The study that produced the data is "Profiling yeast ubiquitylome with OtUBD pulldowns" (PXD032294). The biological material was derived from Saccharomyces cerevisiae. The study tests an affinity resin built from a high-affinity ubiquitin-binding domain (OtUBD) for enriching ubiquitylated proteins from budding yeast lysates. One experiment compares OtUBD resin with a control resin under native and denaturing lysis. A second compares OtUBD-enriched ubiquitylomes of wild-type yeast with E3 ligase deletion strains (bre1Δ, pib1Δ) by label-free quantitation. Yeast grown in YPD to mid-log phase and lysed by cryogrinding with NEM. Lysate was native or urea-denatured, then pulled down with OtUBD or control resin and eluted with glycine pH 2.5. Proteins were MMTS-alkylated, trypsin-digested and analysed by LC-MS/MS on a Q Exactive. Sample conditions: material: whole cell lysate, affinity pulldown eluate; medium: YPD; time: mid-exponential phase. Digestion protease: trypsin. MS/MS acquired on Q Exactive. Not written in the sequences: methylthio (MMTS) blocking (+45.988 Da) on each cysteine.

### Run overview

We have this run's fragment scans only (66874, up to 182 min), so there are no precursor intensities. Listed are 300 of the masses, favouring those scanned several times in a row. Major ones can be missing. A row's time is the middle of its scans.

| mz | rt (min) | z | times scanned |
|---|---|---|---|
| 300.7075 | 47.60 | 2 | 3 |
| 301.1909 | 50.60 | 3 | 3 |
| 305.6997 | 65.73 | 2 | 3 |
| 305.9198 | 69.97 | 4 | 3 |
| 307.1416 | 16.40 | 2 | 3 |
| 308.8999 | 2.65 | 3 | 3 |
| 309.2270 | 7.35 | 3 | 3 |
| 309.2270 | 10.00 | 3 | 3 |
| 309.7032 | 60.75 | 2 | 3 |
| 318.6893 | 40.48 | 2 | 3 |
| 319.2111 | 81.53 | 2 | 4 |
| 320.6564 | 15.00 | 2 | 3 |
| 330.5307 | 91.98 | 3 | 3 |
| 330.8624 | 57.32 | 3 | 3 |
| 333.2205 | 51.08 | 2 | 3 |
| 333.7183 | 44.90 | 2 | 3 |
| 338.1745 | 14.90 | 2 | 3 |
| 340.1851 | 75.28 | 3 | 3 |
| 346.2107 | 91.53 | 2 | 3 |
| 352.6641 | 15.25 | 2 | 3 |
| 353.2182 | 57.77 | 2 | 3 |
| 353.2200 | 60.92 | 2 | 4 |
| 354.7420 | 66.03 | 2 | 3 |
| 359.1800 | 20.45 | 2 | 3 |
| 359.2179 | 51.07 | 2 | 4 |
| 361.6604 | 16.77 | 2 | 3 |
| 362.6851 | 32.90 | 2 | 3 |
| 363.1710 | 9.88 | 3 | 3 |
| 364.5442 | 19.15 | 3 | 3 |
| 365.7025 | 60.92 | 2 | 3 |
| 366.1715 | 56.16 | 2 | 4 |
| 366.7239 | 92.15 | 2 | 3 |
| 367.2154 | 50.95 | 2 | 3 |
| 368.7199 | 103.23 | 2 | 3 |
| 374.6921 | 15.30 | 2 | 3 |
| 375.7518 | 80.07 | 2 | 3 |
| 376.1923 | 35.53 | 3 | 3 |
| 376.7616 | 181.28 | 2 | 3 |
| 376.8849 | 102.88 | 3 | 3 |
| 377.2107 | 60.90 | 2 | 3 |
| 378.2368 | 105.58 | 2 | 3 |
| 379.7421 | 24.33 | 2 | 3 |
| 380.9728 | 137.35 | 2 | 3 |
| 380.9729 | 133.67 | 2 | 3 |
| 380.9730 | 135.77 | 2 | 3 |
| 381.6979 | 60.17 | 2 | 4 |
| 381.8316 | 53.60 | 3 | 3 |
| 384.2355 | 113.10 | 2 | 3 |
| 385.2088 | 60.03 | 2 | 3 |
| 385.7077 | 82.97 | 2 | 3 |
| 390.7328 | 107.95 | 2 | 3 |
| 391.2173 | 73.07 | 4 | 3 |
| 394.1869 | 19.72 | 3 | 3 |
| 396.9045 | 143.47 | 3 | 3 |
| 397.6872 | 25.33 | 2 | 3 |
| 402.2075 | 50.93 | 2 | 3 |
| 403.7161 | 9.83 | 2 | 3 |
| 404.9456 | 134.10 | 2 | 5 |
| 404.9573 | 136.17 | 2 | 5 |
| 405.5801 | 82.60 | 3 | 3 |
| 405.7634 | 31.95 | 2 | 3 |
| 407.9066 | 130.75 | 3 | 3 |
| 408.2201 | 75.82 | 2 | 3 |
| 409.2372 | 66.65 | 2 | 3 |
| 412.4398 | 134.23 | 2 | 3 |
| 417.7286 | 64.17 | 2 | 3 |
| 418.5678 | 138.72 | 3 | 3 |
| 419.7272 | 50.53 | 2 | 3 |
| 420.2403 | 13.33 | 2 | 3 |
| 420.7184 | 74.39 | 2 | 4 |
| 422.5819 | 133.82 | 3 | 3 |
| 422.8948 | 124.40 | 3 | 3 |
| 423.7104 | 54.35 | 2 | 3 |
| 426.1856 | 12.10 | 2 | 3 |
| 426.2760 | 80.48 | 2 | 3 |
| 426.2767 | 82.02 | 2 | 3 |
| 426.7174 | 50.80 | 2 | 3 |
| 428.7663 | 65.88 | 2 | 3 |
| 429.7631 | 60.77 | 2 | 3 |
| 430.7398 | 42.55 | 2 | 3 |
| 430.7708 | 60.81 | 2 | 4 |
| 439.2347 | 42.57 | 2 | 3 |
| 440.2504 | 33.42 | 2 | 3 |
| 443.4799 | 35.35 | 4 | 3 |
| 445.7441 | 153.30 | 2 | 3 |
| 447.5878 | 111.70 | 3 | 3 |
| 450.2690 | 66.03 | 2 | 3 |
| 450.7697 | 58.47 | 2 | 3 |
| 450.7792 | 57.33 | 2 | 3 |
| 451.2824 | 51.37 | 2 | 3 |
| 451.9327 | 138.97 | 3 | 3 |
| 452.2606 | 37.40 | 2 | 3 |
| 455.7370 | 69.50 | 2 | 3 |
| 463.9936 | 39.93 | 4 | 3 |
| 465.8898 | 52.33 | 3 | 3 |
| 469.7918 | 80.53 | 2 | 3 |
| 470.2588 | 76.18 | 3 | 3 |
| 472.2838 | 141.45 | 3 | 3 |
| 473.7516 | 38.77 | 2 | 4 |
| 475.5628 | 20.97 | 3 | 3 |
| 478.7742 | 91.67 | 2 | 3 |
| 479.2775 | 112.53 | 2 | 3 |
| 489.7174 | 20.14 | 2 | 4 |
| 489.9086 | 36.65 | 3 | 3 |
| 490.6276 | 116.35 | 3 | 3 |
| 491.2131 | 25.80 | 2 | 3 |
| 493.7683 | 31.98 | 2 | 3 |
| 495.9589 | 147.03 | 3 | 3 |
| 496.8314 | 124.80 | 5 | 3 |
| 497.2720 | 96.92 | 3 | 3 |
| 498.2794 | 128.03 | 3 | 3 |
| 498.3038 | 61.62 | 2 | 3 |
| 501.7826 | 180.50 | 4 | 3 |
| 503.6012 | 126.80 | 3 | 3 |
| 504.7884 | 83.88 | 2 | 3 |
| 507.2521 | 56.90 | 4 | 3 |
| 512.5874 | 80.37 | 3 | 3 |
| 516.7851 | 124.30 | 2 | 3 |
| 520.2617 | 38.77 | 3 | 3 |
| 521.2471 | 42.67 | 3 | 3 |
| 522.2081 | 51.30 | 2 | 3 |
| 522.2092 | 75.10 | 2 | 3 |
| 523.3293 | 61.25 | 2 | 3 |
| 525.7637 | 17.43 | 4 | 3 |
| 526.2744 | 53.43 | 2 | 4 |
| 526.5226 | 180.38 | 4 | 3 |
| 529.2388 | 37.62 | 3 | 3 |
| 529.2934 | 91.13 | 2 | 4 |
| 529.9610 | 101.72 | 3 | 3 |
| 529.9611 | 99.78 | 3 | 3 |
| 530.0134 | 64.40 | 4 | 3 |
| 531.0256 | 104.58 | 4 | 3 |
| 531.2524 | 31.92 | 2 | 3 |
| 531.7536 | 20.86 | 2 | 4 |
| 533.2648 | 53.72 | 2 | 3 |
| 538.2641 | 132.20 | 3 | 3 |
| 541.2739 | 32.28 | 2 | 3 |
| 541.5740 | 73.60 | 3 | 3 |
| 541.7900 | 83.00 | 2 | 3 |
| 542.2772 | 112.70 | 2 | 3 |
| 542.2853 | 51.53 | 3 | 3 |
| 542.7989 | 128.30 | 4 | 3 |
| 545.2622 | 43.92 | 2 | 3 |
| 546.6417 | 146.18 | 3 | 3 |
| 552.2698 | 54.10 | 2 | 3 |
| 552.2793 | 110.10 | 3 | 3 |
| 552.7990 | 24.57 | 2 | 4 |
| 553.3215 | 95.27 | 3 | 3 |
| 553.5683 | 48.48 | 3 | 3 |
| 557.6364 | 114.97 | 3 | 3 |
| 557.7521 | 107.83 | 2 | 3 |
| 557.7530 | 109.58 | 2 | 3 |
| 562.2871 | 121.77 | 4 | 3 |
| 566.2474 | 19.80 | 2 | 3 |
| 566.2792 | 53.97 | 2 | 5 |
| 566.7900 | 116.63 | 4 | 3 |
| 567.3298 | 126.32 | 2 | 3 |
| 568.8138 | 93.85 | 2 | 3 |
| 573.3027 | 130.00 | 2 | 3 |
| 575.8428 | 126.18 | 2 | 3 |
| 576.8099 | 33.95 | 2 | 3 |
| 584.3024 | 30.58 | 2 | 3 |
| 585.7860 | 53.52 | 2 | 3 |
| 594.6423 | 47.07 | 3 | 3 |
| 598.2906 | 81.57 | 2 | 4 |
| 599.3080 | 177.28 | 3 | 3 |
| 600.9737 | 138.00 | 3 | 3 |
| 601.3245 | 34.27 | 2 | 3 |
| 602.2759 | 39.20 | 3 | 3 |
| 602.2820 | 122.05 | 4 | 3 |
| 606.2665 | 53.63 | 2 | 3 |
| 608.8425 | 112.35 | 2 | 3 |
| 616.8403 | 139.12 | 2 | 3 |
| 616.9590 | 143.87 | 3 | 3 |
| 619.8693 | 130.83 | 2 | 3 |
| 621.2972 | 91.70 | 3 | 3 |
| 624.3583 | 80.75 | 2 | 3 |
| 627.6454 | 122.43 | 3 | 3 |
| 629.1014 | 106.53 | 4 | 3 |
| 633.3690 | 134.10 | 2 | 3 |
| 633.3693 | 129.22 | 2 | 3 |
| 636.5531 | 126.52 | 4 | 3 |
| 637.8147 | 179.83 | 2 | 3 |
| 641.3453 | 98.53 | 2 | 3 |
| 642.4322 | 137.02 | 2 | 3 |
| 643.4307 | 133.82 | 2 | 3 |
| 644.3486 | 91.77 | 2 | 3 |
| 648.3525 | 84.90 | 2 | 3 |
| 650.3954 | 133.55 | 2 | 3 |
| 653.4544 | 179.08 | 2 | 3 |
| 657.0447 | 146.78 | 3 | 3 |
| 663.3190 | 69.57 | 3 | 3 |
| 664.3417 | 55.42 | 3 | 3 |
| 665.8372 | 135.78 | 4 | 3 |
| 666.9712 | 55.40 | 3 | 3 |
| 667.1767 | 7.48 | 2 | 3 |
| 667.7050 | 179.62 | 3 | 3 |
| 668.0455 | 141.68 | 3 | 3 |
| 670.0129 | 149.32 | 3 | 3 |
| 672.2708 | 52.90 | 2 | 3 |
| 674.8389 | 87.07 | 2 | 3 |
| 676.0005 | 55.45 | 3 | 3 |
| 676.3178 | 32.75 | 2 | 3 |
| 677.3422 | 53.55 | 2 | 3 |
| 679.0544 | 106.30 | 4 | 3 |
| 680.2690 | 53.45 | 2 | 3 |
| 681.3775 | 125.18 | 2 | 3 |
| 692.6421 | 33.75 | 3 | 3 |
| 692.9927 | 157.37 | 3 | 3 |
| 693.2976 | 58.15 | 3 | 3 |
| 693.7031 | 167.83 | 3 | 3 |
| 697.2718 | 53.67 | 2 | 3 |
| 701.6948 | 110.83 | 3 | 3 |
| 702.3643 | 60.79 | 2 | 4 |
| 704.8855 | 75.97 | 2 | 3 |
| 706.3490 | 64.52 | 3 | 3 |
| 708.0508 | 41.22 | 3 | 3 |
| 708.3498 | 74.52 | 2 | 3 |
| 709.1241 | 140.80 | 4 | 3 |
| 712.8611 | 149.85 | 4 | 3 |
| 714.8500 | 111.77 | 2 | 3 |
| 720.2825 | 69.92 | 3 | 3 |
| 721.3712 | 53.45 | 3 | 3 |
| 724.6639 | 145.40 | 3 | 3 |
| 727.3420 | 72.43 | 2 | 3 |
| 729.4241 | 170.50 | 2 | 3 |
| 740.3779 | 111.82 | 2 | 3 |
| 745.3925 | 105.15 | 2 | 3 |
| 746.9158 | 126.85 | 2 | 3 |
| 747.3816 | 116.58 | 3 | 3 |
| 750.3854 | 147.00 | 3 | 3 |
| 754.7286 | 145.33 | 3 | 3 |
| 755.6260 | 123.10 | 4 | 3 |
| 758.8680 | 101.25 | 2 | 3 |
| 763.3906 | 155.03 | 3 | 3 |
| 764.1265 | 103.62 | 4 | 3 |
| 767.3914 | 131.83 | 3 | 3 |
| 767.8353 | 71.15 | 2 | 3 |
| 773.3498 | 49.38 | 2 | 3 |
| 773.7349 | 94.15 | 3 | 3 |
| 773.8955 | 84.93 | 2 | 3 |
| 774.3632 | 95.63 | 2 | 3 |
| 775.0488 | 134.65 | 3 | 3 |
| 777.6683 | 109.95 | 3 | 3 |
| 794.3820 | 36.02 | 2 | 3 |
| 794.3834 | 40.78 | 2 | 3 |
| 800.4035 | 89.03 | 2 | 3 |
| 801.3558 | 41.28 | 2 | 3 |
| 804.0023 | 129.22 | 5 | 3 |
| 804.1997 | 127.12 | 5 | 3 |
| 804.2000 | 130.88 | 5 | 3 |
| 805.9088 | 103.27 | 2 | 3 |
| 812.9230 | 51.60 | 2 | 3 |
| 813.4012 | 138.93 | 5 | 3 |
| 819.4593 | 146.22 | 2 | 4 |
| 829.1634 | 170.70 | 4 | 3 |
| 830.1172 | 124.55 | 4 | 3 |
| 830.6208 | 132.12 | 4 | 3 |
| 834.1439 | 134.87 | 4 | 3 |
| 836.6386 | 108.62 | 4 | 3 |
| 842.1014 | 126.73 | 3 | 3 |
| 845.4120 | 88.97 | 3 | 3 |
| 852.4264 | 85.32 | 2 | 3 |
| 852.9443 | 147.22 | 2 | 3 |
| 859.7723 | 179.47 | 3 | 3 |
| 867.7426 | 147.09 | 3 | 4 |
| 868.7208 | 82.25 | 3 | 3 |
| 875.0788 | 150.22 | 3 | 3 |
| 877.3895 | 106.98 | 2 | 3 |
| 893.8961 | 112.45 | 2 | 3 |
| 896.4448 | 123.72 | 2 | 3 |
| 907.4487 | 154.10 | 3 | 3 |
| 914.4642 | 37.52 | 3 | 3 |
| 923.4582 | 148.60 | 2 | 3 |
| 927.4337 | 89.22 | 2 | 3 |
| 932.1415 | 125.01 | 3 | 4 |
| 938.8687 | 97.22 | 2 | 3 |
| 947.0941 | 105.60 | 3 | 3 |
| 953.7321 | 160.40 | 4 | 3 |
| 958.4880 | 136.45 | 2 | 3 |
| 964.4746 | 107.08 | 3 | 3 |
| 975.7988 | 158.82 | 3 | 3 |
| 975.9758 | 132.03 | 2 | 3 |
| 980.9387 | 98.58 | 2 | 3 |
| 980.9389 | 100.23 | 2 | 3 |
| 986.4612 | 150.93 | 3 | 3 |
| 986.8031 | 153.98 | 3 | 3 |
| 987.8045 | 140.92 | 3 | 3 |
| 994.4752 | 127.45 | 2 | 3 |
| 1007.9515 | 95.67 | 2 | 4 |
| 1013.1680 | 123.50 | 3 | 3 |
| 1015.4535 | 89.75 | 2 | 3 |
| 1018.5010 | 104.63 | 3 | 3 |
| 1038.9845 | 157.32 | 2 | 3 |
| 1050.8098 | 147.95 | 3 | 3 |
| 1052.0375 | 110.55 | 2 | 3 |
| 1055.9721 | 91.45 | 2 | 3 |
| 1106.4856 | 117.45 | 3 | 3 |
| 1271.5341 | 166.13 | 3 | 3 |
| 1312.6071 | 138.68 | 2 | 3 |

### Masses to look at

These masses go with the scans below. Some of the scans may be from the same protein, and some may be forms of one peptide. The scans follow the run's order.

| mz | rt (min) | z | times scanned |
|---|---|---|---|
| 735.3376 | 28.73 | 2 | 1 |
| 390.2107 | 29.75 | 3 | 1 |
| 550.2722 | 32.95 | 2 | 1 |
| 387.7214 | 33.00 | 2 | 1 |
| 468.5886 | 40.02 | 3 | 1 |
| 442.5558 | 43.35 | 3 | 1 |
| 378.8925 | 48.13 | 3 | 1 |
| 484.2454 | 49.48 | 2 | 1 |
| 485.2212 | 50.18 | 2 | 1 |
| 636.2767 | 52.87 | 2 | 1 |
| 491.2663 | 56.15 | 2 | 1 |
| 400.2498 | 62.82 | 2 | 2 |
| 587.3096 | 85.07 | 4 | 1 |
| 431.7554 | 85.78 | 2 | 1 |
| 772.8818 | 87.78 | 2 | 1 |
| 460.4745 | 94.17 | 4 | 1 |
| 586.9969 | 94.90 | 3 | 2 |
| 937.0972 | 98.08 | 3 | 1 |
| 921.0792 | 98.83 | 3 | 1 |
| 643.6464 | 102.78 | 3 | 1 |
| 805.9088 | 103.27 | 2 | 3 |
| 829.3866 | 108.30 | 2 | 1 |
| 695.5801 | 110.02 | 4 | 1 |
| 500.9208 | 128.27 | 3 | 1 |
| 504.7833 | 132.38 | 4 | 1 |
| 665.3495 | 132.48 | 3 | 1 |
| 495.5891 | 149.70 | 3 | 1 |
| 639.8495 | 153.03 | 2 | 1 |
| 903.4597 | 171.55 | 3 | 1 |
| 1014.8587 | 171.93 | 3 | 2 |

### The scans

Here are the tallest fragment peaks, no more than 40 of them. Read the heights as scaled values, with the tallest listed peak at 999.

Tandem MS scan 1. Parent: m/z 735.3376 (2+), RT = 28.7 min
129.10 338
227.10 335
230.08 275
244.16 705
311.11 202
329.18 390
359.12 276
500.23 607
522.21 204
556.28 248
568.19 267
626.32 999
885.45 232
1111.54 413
Peaks accounted for:
626.32,y6
885.45,y8
1111.54,y10
556.28,y10²⁺
359.12,b3
129.10,y1-H2O
568.19,b5-NH3
227.10,PE internal
Putative peptide: [Acetyl]-SDNPEMKPHGTSK (prob. 0.90)
Source protein: Phosphatidate cytidylyltransferase (CDS1, P38221)

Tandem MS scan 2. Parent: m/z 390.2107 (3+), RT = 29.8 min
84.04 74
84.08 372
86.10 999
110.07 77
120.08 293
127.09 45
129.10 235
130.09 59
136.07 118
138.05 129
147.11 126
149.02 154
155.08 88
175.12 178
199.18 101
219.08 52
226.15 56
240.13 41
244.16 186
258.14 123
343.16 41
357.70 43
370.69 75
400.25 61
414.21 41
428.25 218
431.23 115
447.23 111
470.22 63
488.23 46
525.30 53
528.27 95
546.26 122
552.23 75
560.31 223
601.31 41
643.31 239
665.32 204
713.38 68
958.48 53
Peaks accounted for:
147.11,y1
244.16,y2
488.23,y4
713.38,y6
958.48,y9
528.27,y10²⁺
129.10,y1-H2O
130.09,y1-NH3
226.15,y2-H2O
470.22,y4-H2O
343.16,PGST internal
84.04,immonium E-H2O
84.08,immonium K-NH3
86.10,immonium L/I
Putative peptide: IPGSTPKDEPK (prob. 0.99)
Source protein: Phospholipid-transporting ATPase DNF2 (DNF2, Q12675)

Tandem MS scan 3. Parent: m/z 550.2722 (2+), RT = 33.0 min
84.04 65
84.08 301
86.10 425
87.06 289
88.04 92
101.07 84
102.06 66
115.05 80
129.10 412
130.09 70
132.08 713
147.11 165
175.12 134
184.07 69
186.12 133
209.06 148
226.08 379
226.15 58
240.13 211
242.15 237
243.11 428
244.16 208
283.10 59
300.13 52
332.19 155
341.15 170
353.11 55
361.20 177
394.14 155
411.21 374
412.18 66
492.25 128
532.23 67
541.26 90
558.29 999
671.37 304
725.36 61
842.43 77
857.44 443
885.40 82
Peaks accounted for:
147.11,y1
332.19,y3
558.29,y5
671.37,y6
857.44,y8
243.11,b2
300.13,b3
129.10,y1-H2O
130.09,y1-NH3
226.08,b2-NH3
283.10,b3-NH3
87.06,a1
341.15,PEN internal
412.18,PENA internal
84.04,immonium E-H2O
84.08,immonium K-NH3
86.10,immonium L/I
101.07,immonium Q
102.06,immonium E
Putative peptide: NQGELPENAK (prob. 0.99)
Source protein: Eukaryotic translation initiation factor 1A (TIF11, P38912)

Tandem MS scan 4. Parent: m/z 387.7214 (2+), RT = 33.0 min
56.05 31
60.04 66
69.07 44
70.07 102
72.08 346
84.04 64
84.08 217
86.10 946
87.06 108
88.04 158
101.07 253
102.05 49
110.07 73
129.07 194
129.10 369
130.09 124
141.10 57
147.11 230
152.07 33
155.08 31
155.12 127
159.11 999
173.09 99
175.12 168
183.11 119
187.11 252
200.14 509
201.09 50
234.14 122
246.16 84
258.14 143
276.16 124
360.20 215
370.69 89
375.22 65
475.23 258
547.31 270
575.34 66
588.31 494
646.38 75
Peaks accounted for:
147.11,y1
234.14,y2
575.34,y5
646.38,y6
129.07,b2
129.10,y1-H2O
130.09,y1-NH3
101.07,a2
60.04,immonium S
72.08,immonium V
84.04,immonium E-H2O
84.08,immonium K-NH3
86.10,immonium L/I
102.05,immonium E
Putative peptide: GAAEIVSK (prob. 0.80)
Source protein: Calcium-transporting ATPase 2 (PMC1, P38929), if the peptide is right

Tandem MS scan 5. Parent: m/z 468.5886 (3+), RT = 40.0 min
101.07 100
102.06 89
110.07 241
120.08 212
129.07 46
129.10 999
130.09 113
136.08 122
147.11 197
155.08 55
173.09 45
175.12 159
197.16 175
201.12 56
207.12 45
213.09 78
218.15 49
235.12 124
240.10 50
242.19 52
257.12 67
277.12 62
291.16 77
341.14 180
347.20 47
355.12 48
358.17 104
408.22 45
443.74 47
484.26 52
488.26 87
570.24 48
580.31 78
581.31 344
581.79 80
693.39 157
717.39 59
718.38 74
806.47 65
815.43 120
Peaks accounted for:
175.12,y1
347.20,y3
484.26,y4
581.31,y5
291.16,y5²⁺
718.38,y6
815.43,y7
408.22,y7²⁺
443.74,y8²⁺
581.79,y10²⁺
242.19,b2
102.06,immonium E
110.07,immonium H
120.08,immonium F
Putative peptide: KIFEAPHPHATR (prob. 0.99)
Source protein: NAD-dependent malic enzyme, mitochondrial (MAE1, P36013)

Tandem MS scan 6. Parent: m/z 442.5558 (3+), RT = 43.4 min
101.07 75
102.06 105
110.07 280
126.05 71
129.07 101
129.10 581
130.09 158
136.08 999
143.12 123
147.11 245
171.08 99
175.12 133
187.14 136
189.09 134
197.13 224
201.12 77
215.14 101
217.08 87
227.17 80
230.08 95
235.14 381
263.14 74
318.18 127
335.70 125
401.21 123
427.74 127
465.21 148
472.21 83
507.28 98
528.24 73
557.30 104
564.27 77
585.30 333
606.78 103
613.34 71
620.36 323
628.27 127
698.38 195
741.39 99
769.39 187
Peaks accounted for:
147.11,y1
318.18,y3
465.21,y4
628.27,y5
606.78,y10²⁺
585.30,b5
698.38,b6
129.10,y1-H2O
130.09,y1-NH3
401.21,y4-CH4SO
564.27,y5-CH4SO
557.30,a5
472.21,ARDE internal
102.06,immonium E
136.08,immonium Y
Putative peptide: LARDELYM[Oxidation]GNK (prob. 0.99)
Source protein: NAD-dependent malic enzyme, mitochondrial (MAE1, P36013)

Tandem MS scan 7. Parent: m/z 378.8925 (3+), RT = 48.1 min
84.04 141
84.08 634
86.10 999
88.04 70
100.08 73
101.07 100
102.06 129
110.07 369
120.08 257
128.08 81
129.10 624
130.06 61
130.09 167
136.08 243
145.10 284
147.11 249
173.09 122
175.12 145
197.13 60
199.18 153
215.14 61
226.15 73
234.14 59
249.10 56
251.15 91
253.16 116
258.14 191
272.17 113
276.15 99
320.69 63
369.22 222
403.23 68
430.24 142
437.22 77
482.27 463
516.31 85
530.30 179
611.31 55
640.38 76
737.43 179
Peaks accounted for:
175.12,y1
272.17,y2
430.24,y4
640.38,y6
320.69,y6²⁺
737.43,y7
369.22,y7²⁺
173.09,b2
145.10,a2
84.08,immonium K-NH3
86.10,immonium L/I
Putative peptide: TAPKPPISAPR (prob. 0.99)
Source protein: Serine/threonine-protein kinase CLA4 (CLA4, P48562)

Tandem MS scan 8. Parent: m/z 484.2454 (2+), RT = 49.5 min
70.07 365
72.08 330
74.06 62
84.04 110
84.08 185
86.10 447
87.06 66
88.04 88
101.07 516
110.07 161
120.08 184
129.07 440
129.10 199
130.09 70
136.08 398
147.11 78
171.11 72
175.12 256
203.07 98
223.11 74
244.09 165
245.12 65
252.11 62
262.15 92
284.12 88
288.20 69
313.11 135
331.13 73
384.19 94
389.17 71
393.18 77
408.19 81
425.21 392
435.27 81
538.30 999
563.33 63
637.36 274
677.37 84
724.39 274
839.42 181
Peaks accounted for:
175.12,y1
262.15,y2
425.21,y3
538.30,y4
637.36,y5
724.39,y6
839.42,y7
129.07,b2
244.09,b3
331.13,b4
245.12,y2-NH3
408.19,y3-NH3
313.11,b4-H2O
101.07,a2
203.07,DS internal
72.08,immonium V
86.10,immonium L/I
88.04,immonium D
136.08,immonium Y
Putative peptide: GADSVIYSR (prob. 0.99)
Source protein: Phospholipid-transporting ATPase DNF2 (DNF2, Q12675)

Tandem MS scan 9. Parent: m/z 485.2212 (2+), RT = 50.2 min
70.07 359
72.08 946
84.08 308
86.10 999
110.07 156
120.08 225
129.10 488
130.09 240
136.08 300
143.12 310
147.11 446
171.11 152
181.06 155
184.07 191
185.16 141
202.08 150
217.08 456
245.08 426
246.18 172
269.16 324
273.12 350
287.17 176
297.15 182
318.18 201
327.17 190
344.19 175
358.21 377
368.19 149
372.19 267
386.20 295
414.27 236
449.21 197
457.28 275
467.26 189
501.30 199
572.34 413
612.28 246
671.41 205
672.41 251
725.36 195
Peaks accounted for:
147.11,y1
318.18,y3
449.21,y4
612.28,y5
725.36,y6
245.08,b2
129.10,y1-H2O
130.09,y1-NH3
217.08,a2
84.08,immonium K-NH3
86.10,immonium L/I
136.08,immonium Y
Putative peptide: DELYMGNK (prob. 0.99)
Source protein: NAD-dependent malic enzyme, mitochondrial (MAE1, P36013)

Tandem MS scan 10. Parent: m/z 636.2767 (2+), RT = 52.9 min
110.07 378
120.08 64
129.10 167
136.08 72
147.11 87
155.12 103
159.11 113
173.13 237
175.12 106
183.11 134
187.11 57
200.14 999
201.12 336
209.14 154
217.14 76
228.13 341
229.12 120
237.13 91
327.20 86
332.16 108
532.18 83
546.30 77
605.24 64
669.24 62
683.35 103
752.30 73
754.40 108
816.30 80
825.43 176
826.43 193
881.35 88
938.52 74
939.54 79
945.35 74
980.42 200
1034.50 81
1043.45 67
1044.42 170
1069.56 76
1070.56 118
Peaks accounted for:
175.12,y1
1043.45,y9
229.12,b2
201.12,a2
120.08,immonium F
Putative peptide: VEASCFDGNKR (prob. 0.60)
Source protein: Eukaryotic translation initiation factor 1A (TIF11, P38912), if the peptide is right

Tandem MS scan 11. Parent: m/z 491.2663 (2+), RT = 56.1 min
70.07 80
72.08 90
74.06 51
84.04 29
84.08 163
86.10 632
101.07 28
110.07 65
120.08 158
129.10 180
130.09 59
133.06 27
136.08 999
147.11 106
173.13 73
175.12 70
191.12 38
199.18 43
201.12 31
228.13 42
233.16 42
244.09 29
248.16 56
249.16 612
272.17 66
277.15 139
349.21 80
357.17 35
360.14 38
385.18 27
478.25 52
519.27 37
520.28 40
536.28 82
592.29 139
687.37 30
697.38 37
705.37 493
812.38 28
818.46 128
Peaks accounted for:
147.11,y1
248.16,y2
349.21,y3
478.25,y4
592.29,y5
705.37,y6
818.46,y7
277.15,b2
129.10,y1-H2O
130.09,y1-NH3
687.37,y6-H2O
249.16,a2
228.13,LN internal
244.09,NE internal
357.17,LNE internal
74.06,immonium T
84.04,immonium E-H2O
84.08,immonium K-NH3
86.10,immonium L/I
136.08,immonium Y
Putative peptide: YLLNETTK (prob. 0.99)
Source protein: 6-phosphogluconolactonase 3 (SOL3, P38858)

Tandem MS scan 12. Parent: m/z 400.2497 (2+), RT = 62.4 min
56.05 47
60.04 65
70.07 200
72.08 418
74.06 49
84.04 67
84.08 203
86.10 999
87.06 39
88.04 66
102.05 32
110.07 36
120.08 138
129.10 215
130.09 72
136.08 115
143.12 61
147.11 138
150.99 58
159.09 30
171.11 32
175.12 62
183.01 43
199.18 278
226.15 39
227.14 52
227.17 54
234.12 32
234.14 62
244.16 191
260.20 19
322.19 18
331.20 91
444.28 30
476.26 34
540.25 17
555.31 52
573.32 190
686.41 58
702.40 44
Peaks accounted for:
147.11,y1
244.16,y2
331.20,y3
444.28,y4
573.32,y5
686.41,y6
227.17,b2
129.10,y1-H2O
130.09,y1-NH3
226.15,y2-H2O
227.14,y2-NH3
555.31,y5-H2O
199.18,a2
60.04,immonium S
70.07,immonium P
84.04,immonium E-H2O
84.08,immonium K-NH3
86.10,immonium L/I
102.05,immonium E
Putative peptide: LIEISPK (prob. 0.99)
Source protein: Phosphatidate cytidylyltransferase (CDS1, P38221)

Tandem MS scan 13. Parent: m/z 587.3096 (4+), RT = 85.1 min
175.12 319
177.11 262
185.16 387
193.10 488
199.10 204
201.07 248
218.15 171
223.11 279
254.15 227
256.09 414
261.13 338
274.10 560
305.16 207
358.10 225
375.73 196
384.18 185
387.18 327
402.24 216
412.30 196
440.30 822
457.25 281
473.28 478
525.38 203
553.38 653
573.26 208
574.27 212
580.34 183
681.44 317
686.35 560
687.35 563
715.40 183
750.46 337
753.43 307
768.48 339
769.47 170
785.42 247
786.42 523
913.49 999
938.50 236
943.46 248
Peaks accounted for:
218.15,y2
913.49,y8
457.25,y8²⁺
440.30,b4
553.38,b5
681.44,b6
750.46,b7-H2O
375.73,b7-H2O²⁺
525.38,a5
Putative peptide: RGLILQSYEANSTPAQHVYAK (prob. 0.90)
Source protein: NAD-dependent malic enzyme, mitochondrial (MAE1, P36013)

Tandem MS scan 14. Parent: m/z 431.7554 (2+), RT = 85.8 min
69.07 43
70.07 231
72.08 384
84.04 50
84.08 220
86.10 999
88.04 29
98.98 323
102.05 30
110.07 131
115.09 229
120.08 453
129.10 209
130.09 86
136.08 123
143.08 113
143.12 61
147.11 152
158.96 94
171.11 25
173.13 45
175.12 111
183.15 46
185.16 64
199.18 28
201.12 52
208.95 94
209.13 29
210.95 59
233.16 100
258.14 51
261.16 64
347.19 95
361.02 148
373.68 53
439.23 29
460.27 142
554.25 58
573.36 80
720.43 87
Peaks accounted for:
147.11,y1
347.19,y3
460.27,y4
573.36,y5
720.43,y6
143.08,b2
129.10,y1-H2O
130.09,y1-NH3
258.14,y2-H2O
115.09,a2
233.16,FL-CO internal
261.16,FL internal
84.04,immonium E-H2O
84.08,immonium K-NH3
86.10,immonium L/I
102.05,immonium E
120.08,immonium F
Putative peptide: AAFLLAEK (prob. 0.99)
Source protein: UPF0592 protein YDL073W (YDL073W, Q07454)

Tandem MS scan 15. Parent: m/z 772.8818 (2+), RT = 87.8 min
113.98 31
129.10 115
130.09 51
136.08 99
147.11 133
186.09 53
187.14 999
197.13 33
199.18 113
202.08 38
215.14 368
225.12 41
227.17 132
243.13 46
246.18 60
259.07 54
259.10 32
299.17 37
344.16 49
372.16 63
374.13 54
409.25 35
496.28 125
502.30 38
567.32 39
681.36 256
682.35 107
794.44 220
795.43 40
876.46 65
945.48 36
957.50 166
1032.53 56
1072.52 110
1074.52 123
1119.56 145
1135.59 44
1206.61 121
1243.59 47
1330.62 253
Peaks accounted for:
147.11,y1
246.18,y2
409.25,y3
496.28,y4
567.32,y5
681.36,y6
794.44,y7
957.50,y8
1072.52,y9
1243.59,y11
1330.62,y12
215.14,b2
129.10,y1-H2O
130.09,y1-NH3
197.13,b2-H2O
187.14,a2
186.09,NA internal
259.10,SGN internal
299.17,INA internal
374.13,SGND internal
136.08,immonium Y
Putative peptide: TLSGNDYINASYVK (prob. 0.99)
Source protein: Tyrosine-protein phosphatase 1 (PTP1, P25044)

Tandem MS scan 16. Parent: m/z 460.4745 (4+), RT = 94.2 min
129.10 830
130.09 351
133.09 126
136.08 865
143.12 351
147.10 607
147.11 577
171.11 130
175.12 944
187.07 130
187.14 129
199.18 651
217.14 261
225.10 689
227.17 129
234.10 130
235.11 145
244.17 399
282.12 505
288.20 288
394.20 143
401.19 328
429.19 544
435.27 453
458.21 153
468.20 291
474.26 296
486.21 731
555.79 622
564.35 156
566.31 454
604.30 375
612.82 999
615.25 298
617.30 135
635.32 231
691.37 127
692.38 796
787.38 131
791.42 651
Peaks accounted for:
175.12,y1
288.20,y2
435.27,y3
566.31,y4
791.42,y6
474.26,y7²⁺
555.79,y8²⁺
612.82,y9²⁺
225.10,b2
282.12,b3
429.19,b4
486.21,b5
615.25,b6
604.30,y9-NH3²⁺
468.20,b5-H2O
401.19,a4
458.21,a5
187.07,GE internal
136.08,immonium Y
Putative peptide: HSGFGENYRPQMFIR (prob. 0.99)
Source protein: Elongation factor Tu, mitochondrial (TUF1, P02992)

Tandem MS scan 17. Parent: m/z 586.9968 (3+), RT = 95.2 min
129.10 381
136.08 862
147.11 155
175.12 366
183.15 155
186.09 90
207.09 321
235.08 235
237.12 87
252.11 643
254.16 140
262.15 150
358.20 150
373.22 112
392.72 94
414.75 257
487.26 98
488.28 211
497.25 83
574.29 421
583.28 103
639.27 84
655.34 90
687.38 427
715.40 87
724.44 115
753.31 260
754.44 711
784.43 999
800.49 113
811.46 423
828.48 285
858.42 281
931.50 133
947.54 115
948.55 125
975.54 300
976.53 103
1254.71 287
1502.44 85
Peaks accounted for:
175.12,y1
373.22,y3
487.26,y4
574.29,y5
687.38,y6
784.43,y7
392.72,y7²⁺
931.50,y8
1254.71,y11
754.44,y13²⁺
811.46,y14²⁺
252.11,b2
715.40,b6
358.20,b6²⁺
828.48,b7
414.75,b7²⁺
975.54,b8
488.28,b8²⁺
235.08,b2-NH3
800.49,a7
254.16,PR internal
724.44,PRPIIF internal
Putative peptide: HNPRPIIFPLSNPTR (prob. 0.99)
Source protein: NAD-dependent malic enzyme, mitochondrial (MAE1, P36013)

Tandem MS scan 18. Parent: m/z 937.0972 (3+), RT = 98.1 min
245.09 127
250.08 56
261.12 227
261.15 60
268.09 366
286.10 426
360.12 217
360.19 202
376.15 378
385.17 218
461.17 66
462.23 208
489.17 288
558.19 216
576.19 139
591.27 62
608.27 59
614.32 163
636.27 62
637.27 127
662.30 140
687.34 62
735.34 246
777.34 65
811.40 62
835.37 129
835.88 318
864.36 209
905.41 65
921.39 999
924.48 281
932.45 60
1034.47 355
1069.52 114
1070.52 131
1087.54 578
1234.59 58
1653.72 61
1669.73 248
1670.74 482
Peaks accounted for:
261.15,y2
462.23,y4
591.27,y5
662.30,y6
777.34,y7
864.36,y8
921.39,y9
1034.47,y10
1234.59,y12
614.32,b6
924.48,b9
1087.54,b10
1069.52,b10-H2O
1070.52,b10-NH3
245.09,PM[Oxidation] internal
261.12,YP internal
360.12,PM[Oxidation]D internal
360.19,VYP internal
489.17,PM[Oxidation]DE internal
576.19,PM[Oxidation]DES internal
Putative peptide: LPSTSQPNVYPM[Oxidation]DESLIGSDAESNNK (prob. 0.90)
Source protein: 6-phosphogluconolactonase 3 (SOL3, P38858)

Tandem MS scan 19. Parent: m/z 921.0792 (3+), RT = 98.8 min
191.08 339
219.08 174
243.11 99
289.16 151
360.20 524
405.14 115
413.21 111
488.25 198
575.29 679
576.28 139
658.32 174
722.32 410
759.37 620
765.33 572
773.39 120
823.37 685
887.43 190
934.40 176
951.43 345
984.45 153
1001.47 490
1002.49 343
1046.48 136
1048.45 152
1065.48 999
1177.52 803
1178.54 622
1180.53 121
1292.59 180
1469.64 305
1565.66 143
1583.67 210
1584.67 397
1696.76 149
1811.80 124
Peaks accounted for:
289.16,y2
360.20,y3
488.25,y4
575.29,y5
722.32,y6
823.37,y7
951.43,y8
1065.48,y9
1178.54,y10
1292.59,y11
219.08,b2
405.14,b4
765.33,b7
1177.52,b11
1469.64,b13
1583.67,b14
1696.76,b15
658.32,y6-CH4SO
759.37,y7-CH4SO
887.43,y8-CH4SO
934.40,y8-NH3
1001.47,y9-CH4SO
1048.45,y9-NH3
1565.66,b14-H2O
191.08,a2
243.11,NQ internal
1584.67,b14 M+1
Putative peptide: MSADFGRPSLDYENLNQTM[Oxidation]SQANR (prob. 0.99)
Source protein: Phospholipid-transporting ATPase DNF2 (DNF2, Q12675)

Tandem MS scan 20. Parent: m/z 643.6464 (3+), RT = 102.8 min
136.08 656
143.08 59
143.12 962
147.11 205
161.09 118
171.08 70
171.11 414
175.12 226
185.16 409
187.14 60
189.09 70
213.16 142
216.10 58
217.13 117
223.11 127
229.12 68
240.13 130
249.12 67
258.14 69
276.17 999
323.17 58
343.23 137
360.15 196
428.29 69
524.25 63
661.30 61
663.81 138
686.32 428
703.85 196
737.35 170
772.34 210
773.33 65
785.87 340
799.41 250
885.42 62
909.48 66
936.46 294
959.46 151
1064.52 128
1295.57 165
Peaks accounted for:
175.12,y1
276.17,y2
686.32,y6
799.41,y7
936.46,y8
1064.52,y9
663.81,y11²⁺
737.35,y12²⁺
785.87,y13²⁺
171.11,b2
258.14,b3
223.11,y4-NH3²⁺
524.25,y9-NH3²⁺
240.13,b3-H2O
143.12,a2
161.09,ST-CO internal
171.08,ST-H2O internal
189.09,ST internal
360.15,PFD internal
772.34,PFDFQH internal
Putative peptide: GISTPFDFQHISHADTR (prob. 0.99)
Source protein: GTPase-interacting component 2 (GIC2, Q06648)

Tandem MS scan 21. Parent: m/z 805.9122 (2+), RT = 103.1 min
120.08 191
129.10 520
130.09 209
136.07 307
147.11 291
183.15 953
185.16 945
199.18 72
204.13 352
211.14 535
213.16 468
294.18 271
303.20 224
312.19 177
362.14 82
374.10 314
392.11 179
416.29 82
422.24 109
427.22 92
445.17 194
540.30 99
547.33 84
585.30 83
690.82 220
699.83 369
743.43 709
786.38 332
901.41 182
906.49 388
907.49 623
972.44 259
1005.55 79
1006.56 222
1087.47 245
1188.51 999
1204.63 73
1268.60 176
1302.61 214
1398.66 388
Peaks accounted for:
147.11,y1
294.18,y2
422.24,y4
585.30,y5
786.38,y7
901.41,y8
972.44,y9
1087.47,y10
1188.51,y11
1398.66,y13
699.83,y13²⁺
213.16,b2
129.10,y1-H2O
130.09,y1-NH3
690.82,y13-H2O²⁺
185.16,a2
183.15,PL-CO internal
211.14,PL internal
312.19,PLT internal
427.22,PLTD internal
120.08,immonium F
136.07,immonium Y
Putative peptide: IVPLTDADSNYGAFK (prob. 0.90)
Source protein: 6-phosphogluconolactonase 3 (SOL3, P38858)

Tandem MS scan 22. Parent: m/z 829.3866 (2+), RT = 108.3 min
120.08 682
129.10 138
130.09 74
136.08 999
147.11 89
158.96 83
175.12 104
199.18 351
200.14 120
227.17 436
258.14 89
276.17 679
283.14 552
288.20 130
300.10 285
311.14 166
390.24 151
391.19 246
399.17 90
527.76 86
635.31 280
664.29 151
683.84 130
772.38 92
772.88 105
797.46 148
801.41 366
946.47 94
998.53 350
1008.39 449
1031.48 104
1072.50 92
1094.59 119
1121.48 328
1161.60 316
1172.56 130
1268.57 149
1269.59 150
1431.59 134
Peaks accounted for:
175.12,y1
276.17,y2
391.19,y3
664.29,y6
1008.39,y9
1431.59,y12
227.17,b2
390.24,b3
199.18,a2
283.14,YF-CO internal
311.14,YF internal
120.08,immonium F
136.08,immonium Y
Putative peptide: IIYFIDNDTGN[Deamidated]DTR (prob. 0.98)
Source protein: Uncharacterized protein YDR476C (YDR476C, Q03362)

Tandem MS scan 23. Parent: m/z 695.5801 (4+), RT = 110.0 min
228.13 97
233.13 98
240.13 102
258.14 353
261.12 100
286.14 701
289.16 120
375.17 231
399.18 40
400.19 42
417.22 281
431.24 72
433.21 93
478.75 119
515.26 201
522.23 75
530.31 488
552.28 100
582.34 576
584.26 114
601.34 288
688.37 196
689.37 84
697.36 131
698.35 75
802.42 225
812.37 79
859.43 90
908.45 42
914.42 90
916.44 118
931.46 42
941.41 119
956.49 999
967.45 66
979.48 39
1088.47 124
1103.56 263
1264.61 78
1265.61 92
Peaks accounted for:
289.16,y2
417.22,y3
530.31,y4
601.34,y5
688.37,y6
802.42,y7
931.46,y8
399.18,b3
584.26,b5
812.37,b7
941.41,b8
1088.47,b9
400.19,y3-NH3
914.42,y8-NH3
Putative peptide: NFHNAIDEFSTKEDSLENSALQNR (prob. 0.99)
Source protein: Phospholipid-transporting ATPase DNF2 (DNF2, Q12675)

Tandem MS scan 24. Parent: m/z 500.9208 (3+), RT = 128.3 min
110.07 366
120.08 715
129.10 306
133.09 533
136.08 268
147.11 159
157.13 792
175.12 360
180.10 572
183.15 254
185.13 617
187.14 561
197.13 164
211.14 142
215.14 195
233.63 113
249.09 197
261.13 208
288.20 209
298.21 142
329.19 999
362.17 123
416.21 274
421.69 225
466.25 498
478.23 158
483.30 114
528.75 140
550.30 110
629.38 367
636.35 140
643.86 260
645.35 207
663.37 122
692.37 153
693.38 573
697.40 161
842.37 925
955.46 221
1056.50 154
Peaks accounted for:
175.12,y1
329.19,y3
466.25,y4
233.63,y4²⁺
636.35,y6
693.38,y7
842.37,y8
421.69,y8²⁺
955.46,y9
478.23,y9²⁺
1056.50,y10
528.75,y10²⁺
185.13,b2
298.21,b3
157.13,a2
187.14,TL-CO internal
197.13,TL-H2O internal
215.14,TL internal
249.09,M[Oxidation]T internal
261.13,LM[Oxidation] internal
362.17,LM[Oxidation]T internal
110.07,immonium H
Putative peptide: LALM[Oxidation]TLCGGIHPGR (prob. 0.99)
Source protein: NAD-dependent malic enzyme, mitochondrial (MAE1, P36013)

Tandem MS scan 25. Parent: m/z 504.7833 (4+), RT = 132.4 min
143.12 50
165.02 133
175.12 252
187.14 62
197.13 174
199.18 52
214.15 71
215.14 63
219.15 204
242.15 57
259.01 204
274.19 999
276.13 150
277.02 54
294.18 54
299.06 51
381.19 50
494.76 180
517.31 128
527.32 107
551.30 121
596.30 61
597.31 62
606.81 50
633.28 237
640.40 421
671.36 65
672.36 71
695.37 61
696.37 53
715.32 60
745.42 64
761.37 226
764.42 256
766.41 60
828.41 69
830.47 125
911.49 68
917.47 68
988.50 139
Peaks accounted for:
175.12,y1
274.19,y2
633.28,y5
761.37,y6
381.19,y6²⁺
917.47,y8
988.50,y9
494.76,y9²⁺
551.30,y10²⁺
527.32,b5
640.40,b6
606.81,y11-NH3²⁺
214.15,QI-CO internal
242.15,QI internal
276.13,FQ internal
Putative peptide: KILDGIFQIAGVKDEDVR (prob. 0.99)
Source protein: Histidine--tRNA ligase, mitochondrial (HTS1, P07263)

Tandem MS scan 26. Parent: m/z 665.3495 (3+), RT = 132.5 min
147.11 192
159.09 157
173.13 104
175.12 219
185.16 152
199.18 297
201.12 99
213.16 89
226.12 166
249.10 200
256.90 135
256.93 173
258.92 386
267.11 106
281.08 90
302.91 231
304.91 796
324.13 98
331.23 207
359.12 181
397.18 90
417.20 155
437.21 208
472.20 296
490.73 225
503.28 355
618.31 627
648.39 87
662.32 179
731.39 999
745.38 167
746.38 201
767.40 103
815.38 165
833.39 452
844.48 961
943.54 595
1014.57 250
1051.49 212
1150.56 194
Peaks accounted for:
147.11,y1
331.23,y3
503.28,y5
618.31,y6
731.39,y7
844.48,y8
943.54,y9
1014.57,y10
267.11,b2
324.13,b3
437.21,b4
662.32,b6
833.39,b8
417.20,b8²⁺
490.73,b9²⁺
1051.49,b10
1150.56,b11
746.38,b14²⁺
249.10,b2-H2O
815.38,b8-H2O
185.16,VI-CO internal
213.16,VI internal
226.12,PQ internal
359.12,DGDA internal
397.18,PQGN internal
Putative peptide: EHGLPQGNFAVIIDGDALK (prob. 0.99)
Source protein: Phospholipid-transporting ATPase DNF2 (DNF2, Q12675)

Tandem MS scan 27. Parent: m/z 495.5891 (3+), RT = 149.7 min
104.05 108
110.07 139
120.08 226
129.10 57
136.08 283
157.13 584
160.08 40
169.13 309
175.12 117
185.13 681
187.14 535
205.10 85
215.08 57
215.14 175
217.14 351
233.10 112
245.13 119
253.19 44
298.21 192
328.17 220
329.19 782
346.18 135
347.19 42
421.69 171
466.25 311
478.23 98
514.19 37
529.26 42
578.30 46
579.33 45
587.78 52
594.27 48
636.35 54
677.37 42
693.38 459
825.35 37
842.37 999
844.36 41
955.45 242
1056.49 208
Compared with scan 24, this peptide measures about 16.00 Da lighter. Shared peaks include scan 24's y4, y6, y7, y8, y8²⁺, y9, y9²⁺ and y10.
Peaks accounted for:
175.12,y1
329.19,y3
466.25,y4
579.33,y5
636.35,y6
693.38,y7
347.19,y7²⁺
842.37,y8
421.69,y8²⁺
955.45,y9
478.23,y9²⁺
1056.49,y10
594.27,y11²⁺
185.13,b2
298.21,b3
825.35,y8-NH3
157.13,a2
187.14,TL-CO internal
205.10,MT-CO internal
215.08,MT-H2O internal
215.14,TL internal
217.14,LM-CO internal
233.10,MT internal
245.13,LM internal
328.17,LMT-H2O internal
346.18,LMT internal
104.05,immonium M
110.07,immonium H
Putative peptide: LALMTLCGGIHPGR (prob. 0.99)
Source protein: NAD-dependent malic enzyme, mitochondrial (MAE1, P36013)

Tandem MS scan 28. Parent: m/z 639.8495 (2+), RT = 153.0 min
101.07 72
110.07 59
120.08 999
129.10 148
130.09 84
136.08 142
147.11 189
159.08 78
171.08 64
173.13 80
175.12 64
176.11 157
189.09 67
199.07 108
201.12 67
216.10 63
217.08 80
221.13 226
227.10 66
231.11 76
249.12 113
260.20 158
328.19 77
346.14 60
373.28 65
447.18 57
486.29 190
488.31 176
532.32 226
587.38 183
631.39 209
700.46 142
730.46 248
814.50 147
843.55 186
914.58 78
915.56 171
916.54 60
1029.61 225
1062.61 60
Peaks accounted for:
147.11,y1
260.20,y2
373.28,y3
488.31,y4
587.38,y5
700.46,y6
814.50,y7
915.56,y8
217.08,b2
129.10,y1-H2O
130.09,y1-NH3
199.07,b2-H2O
346.14,b3-H2O
447.18,b4-H2O
189.09,a2
216.10,TN internal
221.13,FT-CO internal
231.11,FT-H2O internal
249.12,FT internal
328.19,LVD internal
120.08,immonium F
Putative peptide: ESFTNLVDILK (prob. 0.99)
Source protein: Serine/threonine-protein kinase GIN4 (GIN4, Q12263)

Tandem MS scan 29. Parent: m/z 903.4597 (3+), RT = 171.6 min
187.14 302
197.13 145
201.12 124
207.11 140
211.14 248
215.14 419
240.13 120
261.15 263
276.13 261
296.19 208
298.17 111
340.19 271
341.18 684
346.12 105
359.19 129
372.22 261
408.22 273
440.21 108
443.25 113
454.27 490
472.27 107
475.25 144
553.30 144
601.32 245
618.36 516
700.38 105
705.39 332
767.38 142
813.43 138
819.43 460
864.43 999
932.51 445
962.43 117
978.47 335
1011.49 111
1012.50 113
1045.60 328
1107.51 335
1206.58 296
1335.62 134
Peaks accounted for:
261.15,y2
408.22,y3
618.36,y5
705.39,y6
819.43,y7
932.51,y8
1045.60,y9
215.14,b2
443.25,b4
813.43,b8
962.43,b9
197.13,b2-H2O
296.19,b3-H2O
553.30,b6-H2O
187.14,a2
201.12,TV internal
211.14,PL internal
276.13,FQ internal
298.17,SPL internal
340.19,PLE internal
Putative peptide: LTVEGAIECPLESFQLLNSPLFNK (prob. 0.90)
Source protein: NAD-dependent malic enzyme, mitochondrial (MAE1, P36013)

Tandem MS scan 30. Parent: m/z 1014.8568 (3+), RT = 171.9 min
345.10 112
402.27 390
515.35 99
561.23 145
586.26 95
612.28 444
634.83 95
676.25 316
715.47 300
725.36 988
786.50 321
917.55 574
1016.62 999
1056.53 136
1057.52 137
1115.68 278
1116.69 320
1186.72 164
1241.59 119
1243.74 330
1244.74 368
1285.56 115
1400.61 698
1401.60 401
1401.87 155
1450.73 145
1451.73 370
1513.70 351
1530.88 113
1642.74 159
Peaks accounted for:
402.27,y4
515.35,y5
715.47,y7
786.50,y8
917.55,y9
1016.62,y10
1115.68,y11
1186.72,y12
1243.74,y13
612.28,b4
725.36,b5
1056.53,b8
1400.61,b11
1513.70,b12
345.10,NDD internal
561.23,PSFND internal
676.25,PSFNDD internal
1057.52,b8 M+1
1116.69,y11 M+1
1244.74,y13 M+1
Putative peptide: YRYELPSFNDDIQGTGAVVMASLIAALK (prob. 0.99)
Source protein: NAD-dependent malic enzyme, mitochondrial (MAE1, P36013)

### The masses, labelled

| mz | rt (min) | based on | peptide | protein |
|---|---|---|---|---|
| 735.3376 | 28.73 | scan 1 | [Acetyl]-SDNPEMKPHGTSK | CDS1 |
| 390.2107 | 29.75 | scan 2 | IPGSTPKDEPK | DNF2 |
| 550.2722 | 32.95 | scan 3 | NQGELPENAK | TIF11 |
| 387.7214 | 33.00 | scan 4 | GAAEIVSK (uncertain) | PMC1, if the peptide is right |
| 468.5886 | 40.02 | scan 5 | KIFEAPHPHATR | MAE1 |
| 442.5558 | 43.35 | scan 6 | LARDELYM[Oxidation]GNK | MAE1 |
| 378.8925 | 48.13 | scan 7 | TAPKPPISAPR | CLA4 |
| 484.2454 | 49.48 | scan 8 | GADSVIYSR | DNF2 |
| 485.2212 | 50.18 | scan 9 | DELYMGNK | MAE1 |
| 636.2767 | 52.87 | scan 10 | VEASCFDGNKR (uncertain) | TIF11, if the peptide is right |
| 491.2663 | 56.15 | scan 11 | YLLNETTK | SOL3 |
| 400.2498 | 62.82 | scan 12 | LIEISPK | CDS1 |
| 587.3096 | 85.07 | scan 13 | RGLILQSYEANSTPAQHVYAK | MAE1 |
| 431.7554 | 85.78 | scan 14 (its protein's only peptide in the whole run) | AAFLLAEK | YDL073W (rests on one peptide) |
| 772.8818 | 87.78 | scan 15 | TLSGNDYINASYVK | PTP1 |
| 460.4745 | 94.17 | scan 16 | HSGFGENYRPQMFIR | TUF1 |
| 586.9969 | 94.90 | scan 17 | HNPRPIIFPLSNPTR | MAE1 |
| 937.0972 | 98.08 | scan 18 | LPSTSQPNVYPM[Oxidation]DESLIGSDAESNNK | SOL3 |
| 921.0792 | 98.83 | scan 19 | MSADFGRPSLDYENLNQTM[Oxidation]SQANR | DNF2 |
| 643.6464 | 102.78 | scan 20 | GISTPFDFQHISHADTR | GIC2 |
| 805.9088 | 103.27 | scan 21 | IVPLTDADSNYGAFK | SOL3 |
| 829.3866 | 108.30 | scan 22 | IIYFIDNDTGN[Deamidated]DTR | YDR476C |
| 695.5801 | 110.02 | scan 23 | NFHNAIDEFSTKEDSLENSALQNR | DNF2 |
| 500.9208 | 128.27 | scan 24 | LALM[Oxidation]TLCGGIHPGR | MAE1 |
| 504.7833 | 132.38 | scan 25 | KILDGIFQIAGVKDEDVR | HTS1 |
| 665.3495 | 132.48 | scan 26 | EHGLPQGNFAVIIDGDALK | DNF2 |
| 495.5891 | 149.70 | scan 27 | LALMTLCGGIHPGR | MAE1 |
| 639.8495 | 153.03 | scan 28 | ESFTNLVDILK | GIN4 |
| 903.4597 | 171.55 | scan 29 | LTVEGAIECPLESFQLLNSPLFNK | MAE1 |
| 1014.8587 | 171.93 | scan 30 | YRYELPSFNDDIQGTGAVVMASLIAALK | MAE1 |

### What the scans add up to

- Scans 1 and 12: 2 peptides of Phosphatidate cytidylyltransferase (CDS1, P38221). These scans cover residues 2-14 and 244-250 of its 457 residues.
- Scans 2, 8, 19, 23 and 26: 5 peptides of Phospholipid-transporting ATPase DNF2 (DNF2, Q12675). These scans cover residues 178-201, 395-418, 900-910, 917-925 and 1103-1121 of its 1612 residues.
- Scans 5, 6, 9, 13, 17, 24, 27, 29 and 30: 8 peptides of NAD-dependent malic enzyme, mitochondrial (MAE1, P36013). These scans cover residues 76-111, 260-273, 288-298, 344-371, 422-442 and 488-502 of its 669 residues.
- Scans 11, 18 and 21: 3 peptides of 6-phosphogluconolactonase 3 (SOL3, P38858). These scans cover residues 76-90, 97-122 and 159-166 of its 249 residues.